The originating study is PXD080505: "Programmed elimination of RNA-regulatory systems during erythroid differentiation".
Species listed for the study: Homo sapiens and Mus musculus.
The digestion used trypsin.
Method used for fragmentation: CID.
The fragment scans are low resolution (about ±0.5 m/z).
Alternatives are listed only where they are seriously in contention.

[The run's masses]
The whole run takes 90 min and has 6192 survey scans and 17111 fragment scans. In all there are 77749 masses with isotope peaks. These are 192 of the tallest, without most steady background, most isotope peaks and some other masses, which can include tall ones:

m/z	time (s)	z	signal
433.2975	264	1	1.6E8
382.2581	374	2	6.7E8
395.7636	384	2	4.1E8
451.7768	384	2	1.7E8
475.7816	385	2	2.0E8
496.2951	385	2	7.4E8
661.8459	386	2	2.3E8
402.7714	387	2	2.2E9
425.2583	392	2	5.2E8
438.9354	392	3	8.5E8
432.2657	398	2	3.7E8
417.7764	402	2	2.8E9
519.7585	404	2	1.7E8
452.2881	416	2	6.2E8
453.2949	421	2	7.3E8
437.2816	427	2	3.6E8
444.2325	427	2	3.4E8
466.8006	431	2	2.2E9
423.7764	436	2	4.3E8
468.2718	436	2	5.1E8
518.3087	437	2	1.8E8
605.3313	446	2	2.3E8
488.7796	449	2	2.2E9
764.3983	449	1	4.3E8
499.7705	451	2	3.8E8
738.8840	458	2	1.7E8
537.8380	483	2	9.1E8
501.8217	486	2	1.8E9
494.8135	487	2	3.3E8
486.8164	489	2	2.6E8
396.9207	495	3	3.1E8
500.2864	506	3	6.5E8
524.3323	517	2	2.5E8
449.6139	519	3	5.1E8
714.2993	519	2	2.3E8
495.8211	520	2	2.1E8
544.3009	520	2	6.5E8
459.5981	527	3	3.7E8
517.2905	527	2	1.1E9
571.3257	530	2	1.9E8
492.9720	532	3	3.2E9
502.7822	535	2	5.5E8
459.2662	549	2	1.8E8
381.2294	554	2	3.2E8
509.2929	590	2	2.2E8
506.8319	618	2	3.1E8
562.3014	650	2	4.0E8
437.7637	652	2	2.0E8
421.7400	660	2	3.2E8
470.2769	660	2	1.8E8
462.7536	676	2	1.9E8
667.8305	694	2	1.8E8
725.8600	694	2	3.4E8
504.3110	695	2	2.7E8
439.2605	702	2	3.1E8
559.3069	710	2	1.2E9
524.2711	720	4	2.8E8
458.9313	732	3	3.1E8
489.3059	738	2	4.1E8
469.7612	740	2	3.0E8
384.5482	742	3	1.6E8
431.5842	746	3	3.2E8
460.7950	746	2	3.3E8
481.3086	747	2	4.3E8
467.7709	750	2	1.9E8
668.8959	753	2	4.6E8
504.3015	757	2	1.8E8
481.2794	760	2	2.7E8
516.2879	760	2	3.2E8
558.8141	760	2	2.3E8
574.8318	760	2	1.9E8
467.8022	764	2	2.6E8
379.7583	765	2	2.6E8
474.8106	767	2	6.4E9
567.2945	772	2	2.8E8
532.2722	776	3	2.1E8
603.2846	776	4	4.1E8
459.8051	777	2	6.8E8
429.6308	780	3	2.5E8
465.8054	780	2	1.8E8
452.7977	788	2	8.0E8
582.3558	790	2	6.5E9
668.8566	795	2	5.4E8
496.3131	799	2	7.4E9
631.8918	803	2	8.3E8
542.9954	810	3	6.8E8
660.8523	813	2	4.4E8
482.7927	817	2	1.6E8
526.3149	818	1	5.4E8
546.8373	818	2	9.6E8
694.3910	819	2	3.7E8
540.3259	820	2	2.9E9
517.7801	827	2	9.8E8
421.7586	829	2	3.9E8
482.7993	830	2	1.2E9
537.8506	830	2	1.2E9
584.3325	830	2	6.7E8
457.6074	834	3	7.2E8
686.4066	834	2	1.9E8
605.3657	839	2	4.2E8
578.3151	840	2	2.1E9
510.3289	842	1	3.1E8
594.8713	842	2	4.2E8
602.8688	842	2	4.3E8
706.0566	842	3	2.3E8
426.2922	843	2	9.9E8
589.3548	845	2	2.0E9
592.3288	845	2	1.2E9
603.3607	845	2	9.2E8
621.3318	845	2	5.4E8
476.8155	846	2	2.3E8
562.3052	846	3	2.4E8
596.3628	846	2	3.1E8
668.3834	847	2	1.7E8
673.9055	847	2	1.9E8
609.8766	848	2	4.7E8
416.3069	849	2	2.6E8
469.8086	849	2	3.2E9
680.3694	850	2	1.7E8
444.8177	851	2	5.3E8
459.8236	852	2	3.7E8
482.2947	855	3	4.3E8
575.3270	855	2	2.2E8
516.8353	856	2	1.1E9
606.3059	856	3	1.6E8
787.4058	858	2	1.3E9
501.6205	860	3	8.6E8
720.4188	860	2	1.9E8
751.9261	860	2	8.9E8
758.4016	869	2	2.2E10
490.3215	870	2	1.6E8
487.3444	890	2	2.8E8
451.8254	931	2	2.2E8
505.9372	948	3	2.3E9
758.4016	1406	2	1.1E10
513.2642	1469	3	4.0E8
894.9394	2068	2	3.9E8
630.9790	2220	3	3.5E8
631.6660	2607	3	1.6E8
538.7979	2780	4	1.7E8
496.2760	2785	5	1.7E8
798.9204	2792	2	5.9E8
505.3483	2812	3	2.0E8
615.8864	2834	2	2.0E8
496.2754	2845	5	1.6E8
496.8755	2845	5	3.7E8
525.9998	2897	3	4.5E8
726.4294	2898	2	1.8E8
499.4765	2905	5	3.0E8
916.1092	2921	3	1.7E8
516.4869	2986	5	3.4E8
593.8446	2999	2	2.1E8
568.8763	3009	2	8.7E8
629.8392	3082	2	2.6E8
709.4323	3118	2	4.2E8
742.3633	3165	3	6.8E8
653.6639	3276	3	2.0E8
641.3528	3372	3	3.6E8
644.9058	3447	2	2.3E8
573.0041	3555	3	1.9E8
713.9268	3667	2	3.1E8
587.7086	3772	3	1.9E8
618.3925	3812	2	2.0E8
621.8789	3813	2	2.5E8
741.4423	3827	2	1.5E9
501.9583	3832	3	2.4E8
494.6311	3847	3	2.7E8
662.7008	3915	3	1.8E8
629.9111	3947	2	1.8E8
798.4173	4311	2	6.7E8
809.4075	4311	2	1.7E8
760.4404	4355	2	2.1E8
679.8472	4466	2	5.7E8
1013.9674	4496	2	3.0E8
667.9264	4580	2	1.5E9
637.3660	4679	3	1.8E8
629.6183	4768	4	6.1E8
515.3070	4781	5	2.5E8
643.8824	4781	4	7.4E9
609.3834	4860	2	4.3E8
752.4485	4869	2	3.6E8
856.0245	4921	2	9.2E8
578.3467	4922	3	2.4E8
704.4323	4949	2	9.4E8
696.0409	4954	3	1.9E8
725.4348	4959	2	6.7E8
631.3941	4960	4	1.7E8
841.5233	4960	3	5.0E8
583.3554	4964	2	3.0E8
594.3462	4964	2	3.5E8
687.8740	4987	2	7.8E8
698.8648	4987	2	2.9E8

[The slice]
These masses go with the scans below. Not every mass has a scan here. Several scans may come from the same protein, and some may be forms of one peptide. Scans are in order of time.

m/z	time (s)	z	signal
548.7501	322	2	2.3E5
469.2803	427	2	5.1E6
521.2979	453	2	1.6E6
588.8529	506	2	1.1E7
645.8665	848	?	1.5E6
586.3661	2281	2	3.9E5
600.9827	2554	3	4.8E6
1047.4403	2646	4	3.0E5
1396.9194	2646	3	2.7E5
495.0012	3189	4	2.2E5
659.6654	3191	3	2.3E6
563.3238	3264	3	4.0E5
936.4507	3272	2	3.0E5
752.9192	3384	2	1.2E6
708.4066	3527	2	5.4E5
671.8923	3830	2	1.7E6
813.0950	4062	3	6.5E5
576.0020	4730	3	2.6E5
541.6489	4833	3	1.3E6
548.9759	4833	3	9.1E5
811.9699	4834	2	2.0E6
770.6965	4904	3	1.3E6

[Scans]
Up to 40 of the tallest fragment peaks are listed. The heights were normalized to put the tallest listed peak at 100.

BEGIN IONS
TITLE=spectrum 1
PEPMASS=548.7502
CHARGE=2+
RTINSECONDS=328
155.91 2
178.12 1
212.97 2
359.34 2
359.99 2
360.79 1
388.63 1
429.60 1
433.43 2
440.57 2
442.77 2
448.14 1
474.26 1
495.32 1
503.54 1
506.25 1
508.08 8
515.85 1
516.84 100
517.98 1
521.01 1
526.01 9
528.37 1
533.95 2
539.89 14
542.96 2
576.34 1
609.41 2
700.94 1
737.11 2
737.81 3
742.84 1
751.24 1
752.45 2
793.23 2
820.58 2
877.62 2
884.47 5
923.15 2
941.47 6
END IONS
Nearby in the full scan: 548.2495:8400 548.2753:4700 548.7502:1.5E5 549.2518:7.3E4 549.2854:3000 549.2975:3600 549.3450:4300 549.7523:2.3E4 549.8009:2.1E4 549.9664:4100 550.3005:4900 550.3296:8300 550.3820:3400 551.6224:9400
Top candidate: (tmt)-ESYQM(ox)GH
Posterior probability: 98%
From: Disintegrin and metalloproteinase domain-containing protein 10 (Adam10, O35598)
Fragment assignments: 212.97 -> y2 | 359.99 -> y3 | 539.89 -> prec-H2O++ | 609.41 -> b3 | 884.47 -> b5 | 941.47 -> b6

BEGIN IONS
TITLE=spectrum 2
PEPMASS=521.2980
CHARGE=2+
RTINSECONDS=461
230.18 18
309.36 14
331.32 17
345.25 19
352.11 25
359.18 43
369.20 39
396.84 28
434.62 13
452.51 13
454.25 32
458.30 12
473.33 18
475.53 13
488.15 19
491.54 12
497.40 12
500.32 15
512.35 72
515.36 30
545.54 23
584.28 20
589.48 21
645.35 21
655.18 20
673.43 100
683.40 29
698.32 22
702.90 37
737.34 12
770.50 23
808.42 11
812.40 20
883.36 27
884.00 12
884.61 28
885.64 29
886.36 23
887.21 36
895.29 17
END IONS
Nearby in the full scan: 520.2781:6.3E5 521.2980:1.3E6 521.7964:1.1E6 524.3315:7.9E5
Top candidate: (tmt)-EVSQPPR
Posterior probability: 95%
From: Ectopic P granules protein 5 homolog (Epg5, Q80TA9)
Fragment assignments: 331.32 -> a1 | 359.18 -> b1 | 369.20 -> y3 | 458.30 -> b2 | 497.40 -> y4 | 512.35 -> prec-H2O++ | 584.28 -> y5 | 645.35 -> a4 | 673.43 -> b4 | 683.40 -> y6 | 770.50 -> b5

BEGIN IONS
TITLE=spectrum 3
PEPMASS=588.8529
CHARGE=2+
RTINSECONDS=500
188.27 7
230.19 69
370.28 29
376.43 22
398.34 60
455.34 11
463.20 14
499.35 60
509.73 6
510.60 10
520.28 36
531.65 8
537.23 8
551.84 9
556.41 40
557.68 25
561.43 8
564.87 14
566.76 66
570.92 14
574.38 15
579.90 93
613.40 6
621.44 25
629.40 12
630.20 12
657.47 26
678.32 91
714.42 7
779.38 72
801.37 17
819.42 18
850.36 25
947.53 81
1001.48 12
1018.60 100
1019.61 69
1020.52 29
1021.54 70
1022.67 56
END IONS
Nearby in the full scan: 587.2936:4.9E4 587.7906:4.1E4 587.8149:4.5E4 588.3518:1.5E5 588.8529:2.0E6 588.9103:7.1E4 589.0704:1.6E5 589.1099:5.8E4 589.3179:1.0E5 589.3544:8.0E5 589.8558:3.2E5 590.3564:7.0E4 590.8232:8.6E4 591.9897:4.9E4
Top candidate: (tmt)-PATGTGSK(tmt)
Posterior probability: 99%
From: RuvB-like 2 (Ruvbl2, Q9WTM5) (or a close relative)
Fragment assignments: 370.28 -> a2 | 376.43 -> y1 | 398.34 -> b2 | 463.20 -> y2 | 499.35 -> b3 | 520.28 -> y3 | 556.41 -> b4 | 579.90 -> prec-H2O++ | 621.44 -> y4 | 629.40 -> a5 | 657.47 -> b5 | 678.32 -> y5 | 714.42 -> b6 | 779.38 -> y6 | 801.37 -> b7 | 850.36 -> y7

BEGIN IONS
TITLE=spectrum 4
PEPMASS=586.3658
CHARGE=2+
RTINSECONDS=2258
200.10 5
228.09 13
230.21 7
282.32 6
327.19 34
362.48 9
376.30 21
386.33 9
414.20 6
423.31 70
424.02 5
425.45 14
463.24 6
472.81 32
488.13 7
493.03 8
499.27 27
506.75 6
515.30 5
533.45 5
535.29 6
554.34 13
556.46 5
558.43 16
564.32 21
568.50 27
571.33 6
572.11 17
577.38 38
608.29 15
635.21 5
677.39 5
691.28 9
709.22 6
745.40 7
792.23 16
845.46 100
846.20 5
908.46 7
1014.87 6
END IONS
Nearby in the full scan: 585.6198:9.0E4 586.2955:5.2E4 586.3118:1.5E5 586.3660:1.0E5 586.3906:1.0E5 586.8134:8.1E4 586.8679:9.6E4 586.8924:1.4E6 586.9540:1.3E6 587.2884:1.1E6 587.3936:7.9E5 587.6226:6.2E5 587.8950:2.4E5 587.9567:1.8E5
Top candidate: NIVPALTSK(tmt)
Posterior probability: 99%
From: ATP-dependent (S)-NAD(P)H-hydrate dehydratase (Naxd, Q9CZ42)
Fragment assignments: 200.10 -> a2 | 228.09 -> b2 | 327.19 -> b3 | 376.30 -> y1 | 414.20 -> y6-H2O++ | 423.31 -> y6++ | 463.24 -> y2 | 472.81 -> y7++ | 564.32 -> y3 | 577.38 -> prec-H2O++ | 608.29 -> b6 | 677.39 -> y4 | 691.28 -> b7-H2O | 845.46 -> y6

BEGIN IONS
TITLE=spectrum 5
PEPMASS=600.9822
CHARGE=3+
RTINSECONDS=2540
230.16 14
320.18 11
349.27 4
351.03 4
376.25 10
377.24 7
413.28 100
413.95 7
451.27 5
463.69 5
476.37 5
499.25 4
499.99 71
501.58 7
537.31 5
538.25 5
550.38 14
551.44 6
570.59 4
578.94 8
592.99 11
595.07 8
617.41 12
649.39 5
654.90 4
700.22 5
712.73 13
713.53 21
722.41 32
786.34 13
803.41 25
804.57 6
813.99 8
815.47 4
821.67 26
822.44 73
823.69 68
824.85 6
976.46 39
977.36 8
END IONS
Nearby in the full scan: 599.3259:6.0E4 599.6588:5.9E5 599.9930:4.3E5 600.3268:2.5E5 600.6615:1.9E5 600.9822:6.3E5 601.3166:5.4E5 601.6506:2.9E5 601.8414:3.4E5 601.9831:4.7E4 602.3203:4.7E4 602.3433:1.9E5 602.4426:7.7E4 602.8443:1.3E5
Top candidate: (tmt)-FVQC(cam)PDGELQK(tmt) with a sodium ion in place of a proton (+21.982 Da); the site is not settled
Posterior probability: 40%
From: RuvB-like 2 (Ruvbl2, Q9WTM5), if the peptide is right
Fragment assignments: 349.27 -> a1 | 376.25 -> y1 | 476.37 -> b2 | 499.99 -> b6++ | 592.99 -> b8++ | 595.07 -> prec-H2O+++ | 617.41 -> y3 | 649.39 -> b9++ | 712.73 -> y10++ | 713.53 -> b10++ | 803.41 -> y5 | 804.57 -> y5 13C

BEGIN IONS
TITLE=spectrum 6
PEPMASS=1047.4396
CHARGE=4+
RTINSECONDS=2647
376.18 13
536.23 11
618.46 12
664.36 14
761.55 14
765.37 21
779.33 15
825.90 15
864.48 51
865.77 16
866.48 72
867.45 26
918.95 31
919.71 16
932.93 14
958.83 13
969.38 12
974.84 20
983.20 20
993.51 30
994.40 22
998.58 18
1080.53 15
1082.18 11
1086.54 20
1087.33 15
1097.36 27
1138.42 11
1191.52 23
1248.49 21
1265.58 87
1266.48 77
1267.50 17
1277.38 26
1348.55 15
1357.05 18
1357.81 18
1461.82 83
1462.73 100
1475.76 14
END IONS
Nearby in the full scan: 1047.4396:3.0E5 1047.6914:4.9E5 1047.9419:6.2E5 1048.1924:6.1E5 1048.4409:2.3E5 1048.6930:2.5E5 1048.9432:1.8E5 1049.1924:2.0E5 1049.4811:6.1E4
Top candidate: (tmt)-NNC(cam)FVESGQPIC(cam)GNGMVEQGEEC(cam)DC(cam)GYSDQC(cam)K(tmt)
Posterior probability: 99%
From: Disintegrin and metalloproteinase domain-containing protein 10 (Adam10, O35598)
Fragment assignments: 376.18 -> y1 | 536.23 -> y2 | 618.46 -> b3 | 664.36 -> y3 | 765.37 -> b4 | 779.33 -> y4 | 825.90 -> y11++ | 864.48 -> b5 | 866.48 -> y5 | 867.45 -> y5 13C | 918.95 -> y13++ | 983.20 -> y14++ | 993.51 -> b6 | 994.40 -> b6 13C | 1080.53 -> b7 | 1086.54 -> y7 | 1097.36 -> y16++ | 1248.49 -> y19++ or b9-NH3 | 1265.58 -> b9 | 1266.48 -> b9 13C | 1461.82 -> y23++ | 1475.76 -> b11

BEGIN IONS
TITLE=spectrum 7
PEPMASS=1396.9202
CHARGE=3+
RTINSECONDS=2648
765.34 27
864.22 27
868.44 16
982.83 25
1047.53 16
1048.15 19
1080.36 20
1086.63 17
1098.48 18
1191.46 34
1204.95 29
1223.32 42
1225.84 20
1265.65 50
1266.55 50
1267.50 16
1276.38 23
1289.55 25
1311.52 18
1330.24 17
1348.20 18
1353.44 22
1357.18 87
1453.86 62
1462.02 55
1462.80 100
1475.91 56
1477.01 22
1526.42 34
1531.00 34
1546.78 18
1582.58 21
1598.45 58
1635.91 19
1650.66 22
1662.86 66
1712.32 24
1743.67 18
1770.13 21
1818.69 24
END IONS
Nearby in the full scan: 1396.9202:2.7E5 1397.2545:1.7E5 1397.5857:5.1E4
Top candidate: (tmt)-NNC(cam)FVESGQPIC(cam)GNGMVEQGEEC(cam)DC(cam)GYSDQC(cam)K(tmt) at M+2
Posterior probability: 55%
Could also be: (tmt)-NNC(cam)FVESGQPIC(cam)GN(deam)GMVEQGEEC(cam)DC(cam)GYSDQC(cam)K(tmt) at M+1, probability 30%
From: Disintegrin and metalloproteinase domain-containing protein 10 (Adam10, O35598)
Fragment assignments under the best match: 765.34 -> b4 | 864.22 -> b5 | 982.83 -> y14++ | 1047.53 -> b17++ or y15++ | 1080.36 -> b7 | 1086.63 -> y7 | 1191.46 -> y18++ | 1204.95 -> b20++ | 1265.65 -> b9 | 1276.38 -> y20++ | 1462.02 -> y23++ or b24-H2O++ | 1475.91 -> b11 | 1477.01 -> b11 13C | 1635.91 -> b12 | 1650.66 -> y11 | 1818.69 -> y13-H2O

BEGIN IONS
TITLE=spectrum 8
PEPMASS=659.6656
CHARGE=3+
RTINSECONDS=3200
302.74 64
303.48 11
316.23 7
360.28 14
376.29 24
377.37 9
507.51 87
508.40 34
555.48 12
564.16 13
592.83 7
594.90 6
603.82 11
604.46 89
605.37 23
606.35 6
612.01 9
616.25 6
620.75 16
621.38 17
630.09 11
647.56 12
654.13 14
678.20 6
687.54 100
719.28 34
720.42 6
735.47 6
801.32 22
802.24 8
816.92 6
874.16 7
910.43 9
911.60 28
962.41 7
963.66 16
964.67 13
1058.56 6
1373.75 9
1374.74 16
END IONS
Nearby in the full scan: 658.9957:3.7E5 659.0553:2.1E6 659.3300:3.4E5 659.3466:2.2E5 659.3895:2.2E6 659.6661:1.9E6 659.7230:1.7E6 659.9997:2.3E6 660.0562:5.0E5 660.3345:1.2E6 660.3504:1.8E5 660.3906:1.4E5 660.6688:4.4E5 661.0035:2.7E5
Top candidate: EAFEETHLTSLDPMK(tmt)
Posterior probability: 85%
From: Pyridoxine-5'-phosphate oxidase (Pnpo, Q91XF0)
Fragment assignments: 302.74 -> y3++ | 360.28 -> y4++ | 376.29 -> y1 | 507.51 -> y2 | 508.40 -> y2 13C | 604.46 -> y3 | 605.37 -> y3 13C | 620.75 -> b11-H2O++ | 630.09 -> b11++ | 654.13 -> prec-H2O+++ | 687.54 -> b12++ | 719.28 -> y4 | 720.42 -> y4 13C | 801.32 -> b14++ | 1058.56 -> b9 | 1373.75 -> b12

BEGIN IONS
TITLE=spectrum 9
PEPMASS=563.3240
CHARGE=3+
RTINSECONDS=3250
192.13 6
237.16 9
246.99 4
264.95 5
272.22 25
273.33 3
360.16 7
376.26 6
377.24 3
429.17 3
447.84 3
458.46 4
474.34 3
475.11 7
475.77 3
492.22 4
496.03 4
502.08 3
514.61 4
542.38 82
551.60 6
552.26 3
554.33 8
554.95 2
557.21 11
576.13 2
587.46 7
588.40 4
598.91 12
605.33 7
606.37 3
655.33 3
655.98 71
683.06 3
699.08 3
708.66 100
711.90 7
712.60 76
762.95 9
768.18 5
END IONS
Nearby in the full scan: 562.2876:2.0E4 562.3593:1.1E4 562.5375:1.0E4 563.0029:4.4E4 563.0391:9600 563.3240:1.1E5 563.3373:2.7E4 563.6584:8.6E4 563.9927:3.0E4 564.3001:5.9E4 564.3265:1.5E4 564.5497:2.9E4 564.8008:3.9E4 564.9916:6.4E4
Top candidate: YTINIPEDLK(tmt)PR
Posterior probability: 99%
From: Cytoplasmic aconitate hydratase (Aco1, P28271)
Fragment assignments: 237.16 -> a2 | 272.22 -> y2 | 360.16 -> b3-H2O | 492.22 -> b4 | 542.38 -> y7++ | 598.91 -> y8++ | 605.33 -> b5 | 606.37 -> b5 13C | 655.98 -> y9++ | 708.66 -> b10++ | 712.60 -> y10++ | 762.95 -> y11++

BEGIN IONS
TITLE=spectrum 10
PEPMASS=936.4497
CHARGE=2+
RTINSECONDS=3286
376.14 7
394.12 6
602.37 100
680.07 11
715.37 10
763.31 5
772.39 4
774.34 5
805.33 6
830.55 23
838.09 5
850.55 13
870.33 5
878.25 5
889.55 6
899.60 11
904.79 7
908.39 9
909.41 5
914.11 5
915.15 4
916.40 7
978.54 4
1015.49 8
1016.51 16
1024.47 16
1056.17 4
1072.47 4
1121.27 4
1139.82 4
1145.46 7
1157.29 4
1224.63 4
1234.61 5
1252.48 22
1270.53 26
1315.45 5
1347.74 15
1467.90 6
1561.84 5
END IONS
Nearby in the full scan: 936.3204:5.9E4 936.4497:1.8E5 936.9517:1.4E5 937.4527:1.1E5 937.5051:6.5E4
Top candidate: YM(ox)TISDEWDIPEK(tmt)
Posterior probability: 99%
From: Eukaryotic translation initiation factor 3 subunit B (Eif3b, Q8JZQ9)
Fragment assignments: 376.14 -> y1 | 394.12 -> b3-H2O | 602.37 -> y3 | 715.37 -> y4 | 772.39 -> y11-H2O++ | 830.55 -> y5 | 1016.51 -> y6 | 1024.47 -> b8-H2O | 1145.46 -> y7 | 1157.29 -> b9 | 1252.48 -> b10-H2O | 1270.53 -> b10 | 1347.74 -> y9 | 1561.84 -> y11

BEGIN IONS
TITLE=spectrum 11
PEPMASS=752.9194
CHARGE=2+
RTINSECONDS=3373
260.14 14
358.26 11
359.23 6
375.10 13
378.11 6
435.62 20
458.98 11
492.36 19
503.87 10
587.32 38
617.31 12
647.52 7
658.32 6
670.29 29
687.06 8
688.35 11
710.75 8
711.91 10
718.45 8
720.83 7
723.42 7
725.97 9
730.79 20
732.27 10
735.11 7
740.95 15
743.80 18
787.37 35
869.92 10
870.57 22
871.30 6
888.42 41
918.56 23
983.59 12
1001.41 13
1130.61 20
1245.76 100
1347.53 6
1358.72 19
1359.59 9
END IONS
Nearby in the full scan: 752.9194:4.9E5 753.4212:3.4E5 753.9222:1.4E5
Top candidate: no peptide assigned

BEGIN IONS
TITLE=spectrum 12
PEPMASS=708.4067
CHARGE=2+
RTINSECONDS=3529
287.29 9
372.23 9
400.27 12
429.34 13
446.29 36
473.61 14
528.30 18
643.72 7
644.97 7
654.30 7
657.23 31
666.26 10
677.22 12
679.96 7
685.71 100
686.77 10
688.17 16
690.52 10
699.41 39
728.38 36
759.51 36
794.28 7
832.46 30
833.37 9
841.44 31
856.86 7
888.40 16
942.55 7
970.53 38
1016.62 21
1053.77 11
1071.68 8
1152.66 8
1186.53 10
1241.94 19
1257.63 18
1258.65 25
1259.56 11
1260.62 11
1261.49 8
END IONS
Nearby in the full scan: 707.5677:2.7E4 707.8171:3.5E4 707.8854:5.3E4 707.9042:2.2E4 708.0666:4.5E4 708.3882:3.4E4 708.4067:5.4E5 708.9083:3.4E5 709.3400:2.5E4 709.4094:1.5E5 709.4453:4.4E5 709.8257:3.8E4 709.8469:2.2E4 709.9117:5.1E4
Top candidate: (tmt)-GLQEALETVAR
Posterior probability: 99%
From: Esterase OVCA2 (Ovca2, Q9D7E3)
Fragment assignments: 287.29 -> b1 | 372.23 -> a2 | 400.27 -> b2 | 446.29 -> y4 | 528.30 -> b3 | 657.23 -> b4 | 699.41 -> prec-H2O++ | 728.38 -> b5 | 759.51 -> y7 | 841.44 -> b6 | 888.40 -> y8 | 942.55 -> a7 | 970.53 -> b7 | 1016.62 -> y9 | 1071.68 -> b8 | 1152.66 -> b9-H2O

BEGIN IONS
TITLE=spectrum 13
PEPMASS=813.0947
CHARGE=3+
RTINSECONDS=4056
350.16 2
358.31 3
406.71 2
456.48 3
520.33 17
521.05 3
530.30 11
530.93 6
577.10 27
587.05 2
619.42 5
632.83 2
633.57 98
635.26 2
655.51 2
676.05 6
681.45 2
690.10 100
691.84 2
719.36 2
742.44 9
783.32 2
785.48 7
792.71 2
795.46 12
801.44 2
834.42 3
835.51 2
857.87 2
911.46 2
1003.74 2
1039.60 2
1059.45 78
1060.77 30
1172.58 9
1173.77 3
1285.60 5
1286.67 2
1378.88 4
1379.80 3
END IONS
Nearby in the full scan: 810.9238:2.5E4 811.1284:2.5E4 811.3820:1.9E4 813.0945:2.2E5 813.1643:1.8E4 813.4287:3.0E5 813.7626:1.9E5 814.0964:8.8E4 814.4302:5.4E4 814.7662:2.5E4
Top candidate: (tmt)-DC(cam)HGLVQILIPQDESAASVR
Posterior probability: 99%
From: Aspartate--tRNA ligase, mitochondrial (Dars2, Q8BIP0)
Fragment assignments: 350.16 -> b4++ | 456.48 -> b6++ | 520.33 -> b7++ | 530.30 -> y10++ | 577.10 -> b8++ | 587.05 -> y11++ | 633.57 -> b9++ | 690.10 -> b10++ | 719.36 -> y7 | 834.42 -> y8 | 835.51 -> y8 13C | 911.46 -> b6 | 1003.74 -> b16++ | 1039.60 -> b7 | 1059.45 -> y10 | 1172.58 -> y11 | 1173.77 -> y11 13C | 1285.60 -> y12 | 1286.67 -> y12 13C | 1378.88 -> b10 | 1379.80 -> b10 13C

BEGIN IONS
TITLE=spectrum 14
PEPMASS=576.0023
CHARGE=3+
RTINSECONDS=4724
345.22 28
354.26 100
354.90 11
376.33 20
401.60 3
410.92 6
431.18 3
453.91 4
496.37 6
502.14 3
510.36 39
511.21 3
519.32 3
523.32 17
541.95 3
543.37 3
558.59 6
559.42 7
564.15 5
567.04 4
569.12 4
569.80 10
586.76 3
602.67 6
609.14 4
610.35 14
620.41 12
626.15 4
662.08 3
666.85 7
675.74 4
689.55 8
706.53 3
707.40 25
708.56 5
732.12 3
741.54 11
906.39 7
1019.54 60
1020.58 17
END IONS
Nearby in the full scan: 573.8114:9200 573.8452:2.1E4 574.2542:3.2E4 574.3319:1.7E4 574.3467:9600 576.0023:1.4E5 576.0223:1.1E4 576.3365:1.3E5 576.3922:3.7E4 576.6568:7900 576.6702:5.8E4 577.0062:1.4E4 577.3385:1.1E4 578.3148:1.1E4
Top candidate: MLNIHPSLLPSFK(tmt)
Posterior probability: 99%
From: Trifunctional purine biosynthetic protein adenosine-3 (Gart, Q64737)
Fragment assignments: 376.33 -> y1 | 410.92 -> y5++ | 453.91 -> b8++ | 510.36 -> b9++ | 523.32 -> y2 | 610.35 -> y3 | 666.85 -> b12-H2O++ | 707.40 -> y4 | 708.56 -> y4 13C | 741.54 -> y11++ | 906.39 -> b8 | 1019.54 -> b9

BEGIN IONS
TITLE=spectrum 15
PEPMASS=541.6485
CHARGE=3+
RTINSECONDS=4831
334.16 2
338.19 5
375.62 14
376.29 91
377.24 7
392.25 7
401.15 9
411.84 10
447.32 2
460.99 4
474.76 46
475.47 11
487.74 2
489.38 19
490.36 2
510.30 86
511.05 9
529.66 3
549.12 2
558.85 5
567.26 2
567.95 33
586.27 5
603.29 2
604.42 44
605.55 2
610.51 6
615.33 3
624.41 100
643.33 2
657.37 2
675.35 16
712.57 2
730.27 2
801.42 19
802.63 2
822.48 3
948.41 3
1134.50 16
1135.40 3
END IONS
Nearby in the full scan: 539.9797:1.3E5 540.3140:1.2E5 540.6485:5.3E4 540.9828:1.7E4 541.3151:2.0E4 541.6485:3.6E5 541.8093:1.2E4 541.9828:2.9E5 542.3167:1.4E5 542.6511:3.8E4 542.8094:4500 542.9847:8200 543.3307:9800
Top candidate: (tmt)-GLWGSAFADIK(tmt)
Posterior probability: 99%
From: Cytosolic phospholipase A2 gamma (Pla2g4c, Q64GA5)
Fragment assignments: 338.19 -> y4++ | 376.29 -> y1 | 377.24 -> y1 13C | 392.25 -> b6-H2O++ | 401.15 -> b6++ | 411.84 -> y5++ | 474.76 -> b7++ | 489.38 -> y2 | 490.36 -> y2 13C | 510.30 -> b8++ | 558.85 -> b9-H2O++ | 567.95 -> b9++ | 603.29 -> y9-H2O++ | 604.42 -> y3 | 605.55 -> y3 13C | 624.41 -> b10++ | 643.33 -> b4 | 657.37 -> y4-H2O | 675.35 -> y4 | 801.42 -> b6 | 822.48 -> y5 | 948.41 -> b7 | 1134.50 -> b9 | 1135.40 -> b9 13C

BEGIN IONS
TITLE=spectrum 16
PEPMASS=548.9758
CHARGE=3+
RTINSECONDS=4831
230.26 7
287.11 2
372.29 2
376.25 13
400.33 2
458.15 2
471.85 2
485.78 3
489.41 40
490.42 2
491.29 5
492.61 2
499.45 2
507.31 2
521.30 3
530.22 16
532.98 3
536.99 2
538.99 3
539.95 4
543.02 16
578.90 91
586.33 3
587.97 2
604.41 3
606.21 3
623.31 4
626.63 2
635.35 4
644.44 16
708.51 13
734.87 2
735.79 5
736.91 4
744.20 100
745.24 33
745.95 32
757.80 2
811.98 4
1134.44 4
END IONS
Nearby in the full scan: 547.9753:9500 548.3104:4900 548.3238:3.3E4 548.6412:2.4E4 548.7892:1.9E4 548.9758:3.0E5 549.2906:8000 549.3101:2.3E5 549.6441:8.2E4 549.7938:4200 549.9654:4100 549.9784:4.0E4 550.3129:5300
Compared with scan 15, the neutral mass is about 21.98 Da heavier. Shared peaks include scan 15's y1 and y2. Moved by the same mass, divided by the ion's charge: scan 15's b9++ to 578.90, b10++ to 635.35.
Top candidate: (tmt)-GLWGSAFADIK(tmt) plus a sodium ion in place of a proton (+21.982 Da), site not determined
Posterior probability: 80%
Could also be: (tmt)-NLM(ox)AAHSADLK(tmt), probability 5%
From: Cytosolic phospholipase A2 gamma (Pla2g4c, Q64GA5), if the peptide is right
Fragment assignments under the best match: 287.11 -> b1 | 376.25 -> y1 | 400.33 -> b2 | 489.41 -> y2 | 490.42 -> y2 13C | 521.30 -> y8-H2O++ | 530.22 -> y8++ | 543.02 -> prec-H2O+++ | 578.90 -> b9++ | 586.33 -> b3 | 623.31 -> y9++ | 635.35 -> b10++

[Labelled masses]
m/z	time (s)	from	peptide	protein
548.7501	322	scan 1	(tmt)-ESYQM(ox)GH	Adam10
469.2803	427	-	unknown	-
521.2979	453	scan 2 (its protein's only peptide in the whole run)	(tmt)-EVSQPPR	Epg5 (rests on one peptide)
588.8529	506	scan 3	(tmt)-PATGTGSK(tmt)	Ruvbl2 (or a close relative)
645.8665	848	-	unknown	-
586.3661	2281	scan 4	NIVPALTSK(tmt)	Naxd
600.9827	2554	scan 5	(tmt)-FVQC(cam)PDGELQK(tmt) plus a sodium ion in place of a proton (+21.982 Da), site not determined (only a guess)	Ruvbl2, if the peptide is right
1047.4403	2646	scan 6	(tmt)-NNC(cam)FVESGQPIC(cam)GNGMVEQGEEC(cam)DC(cam)GYSDQC(cam)K(tmt)	Adam10
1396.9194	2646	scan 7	(tmt)-NNC(cam)FVESGQPIC(cam)GNGMVEQGEEC(cam)DC(cam)GYSDQC(cam)K(tmt) at M+2 (uncertain)	Adam10
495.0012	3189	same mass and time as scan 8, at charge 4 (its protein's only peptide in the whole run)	EAFEETHLTSLDPMK(tmt)	Pnpo (rests on one peptide)
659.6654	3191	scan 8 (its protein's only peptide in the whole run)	EAFEETHLTSLDPMK(tmt)	Pnpo (rests on one peptide)
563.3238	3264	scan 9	YTINIPEDLK(tmt)PR	Aco1
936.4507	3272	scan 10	YM(ox)TISDEWDIPEK(tmt)	Eif3b
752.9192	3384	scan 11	unknown	-
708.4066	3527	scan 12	(tmt)-GLQEALETVAR	Ovca2
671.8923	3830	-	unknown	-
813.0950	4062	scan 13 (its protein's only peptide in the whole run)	(tmt)-DC(cam)HGLVQILIPQDESAASVR	Dars2 (rests on one peptide)
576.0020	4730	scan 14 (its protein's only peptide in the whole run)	MLNIHPSLLPSFK(tmt)	Gart (rests on one peptide)
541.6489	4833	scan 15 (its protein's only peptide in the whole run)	(tmt)-GLWGSAFADIK(tmt)	Pla2g4c (rests on one peptide)
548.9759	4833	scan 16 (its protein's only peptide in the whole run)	(tmt)-GLWGSAFADIK(tmt) plus a sodium ion in place of a proton (+21.982 Da), site not determined (uncertain)	Pla2g4c, if the peptide is right (rests on one peptide)
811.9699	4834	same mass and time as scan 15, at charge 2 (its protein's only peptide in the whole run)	(tmt)-GLWGSAFADIK(tmt)	Pla2g4c (rests on one peptide)
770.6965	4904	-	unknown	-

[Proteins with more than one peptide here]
- Scans 1, 6 and 7: 2 peptides of Disintegrin and metalloproteinase domain-containing protein 10 (Adam10, O35598). These scans cover residues 450-481 and 740-746 of its 749 residues.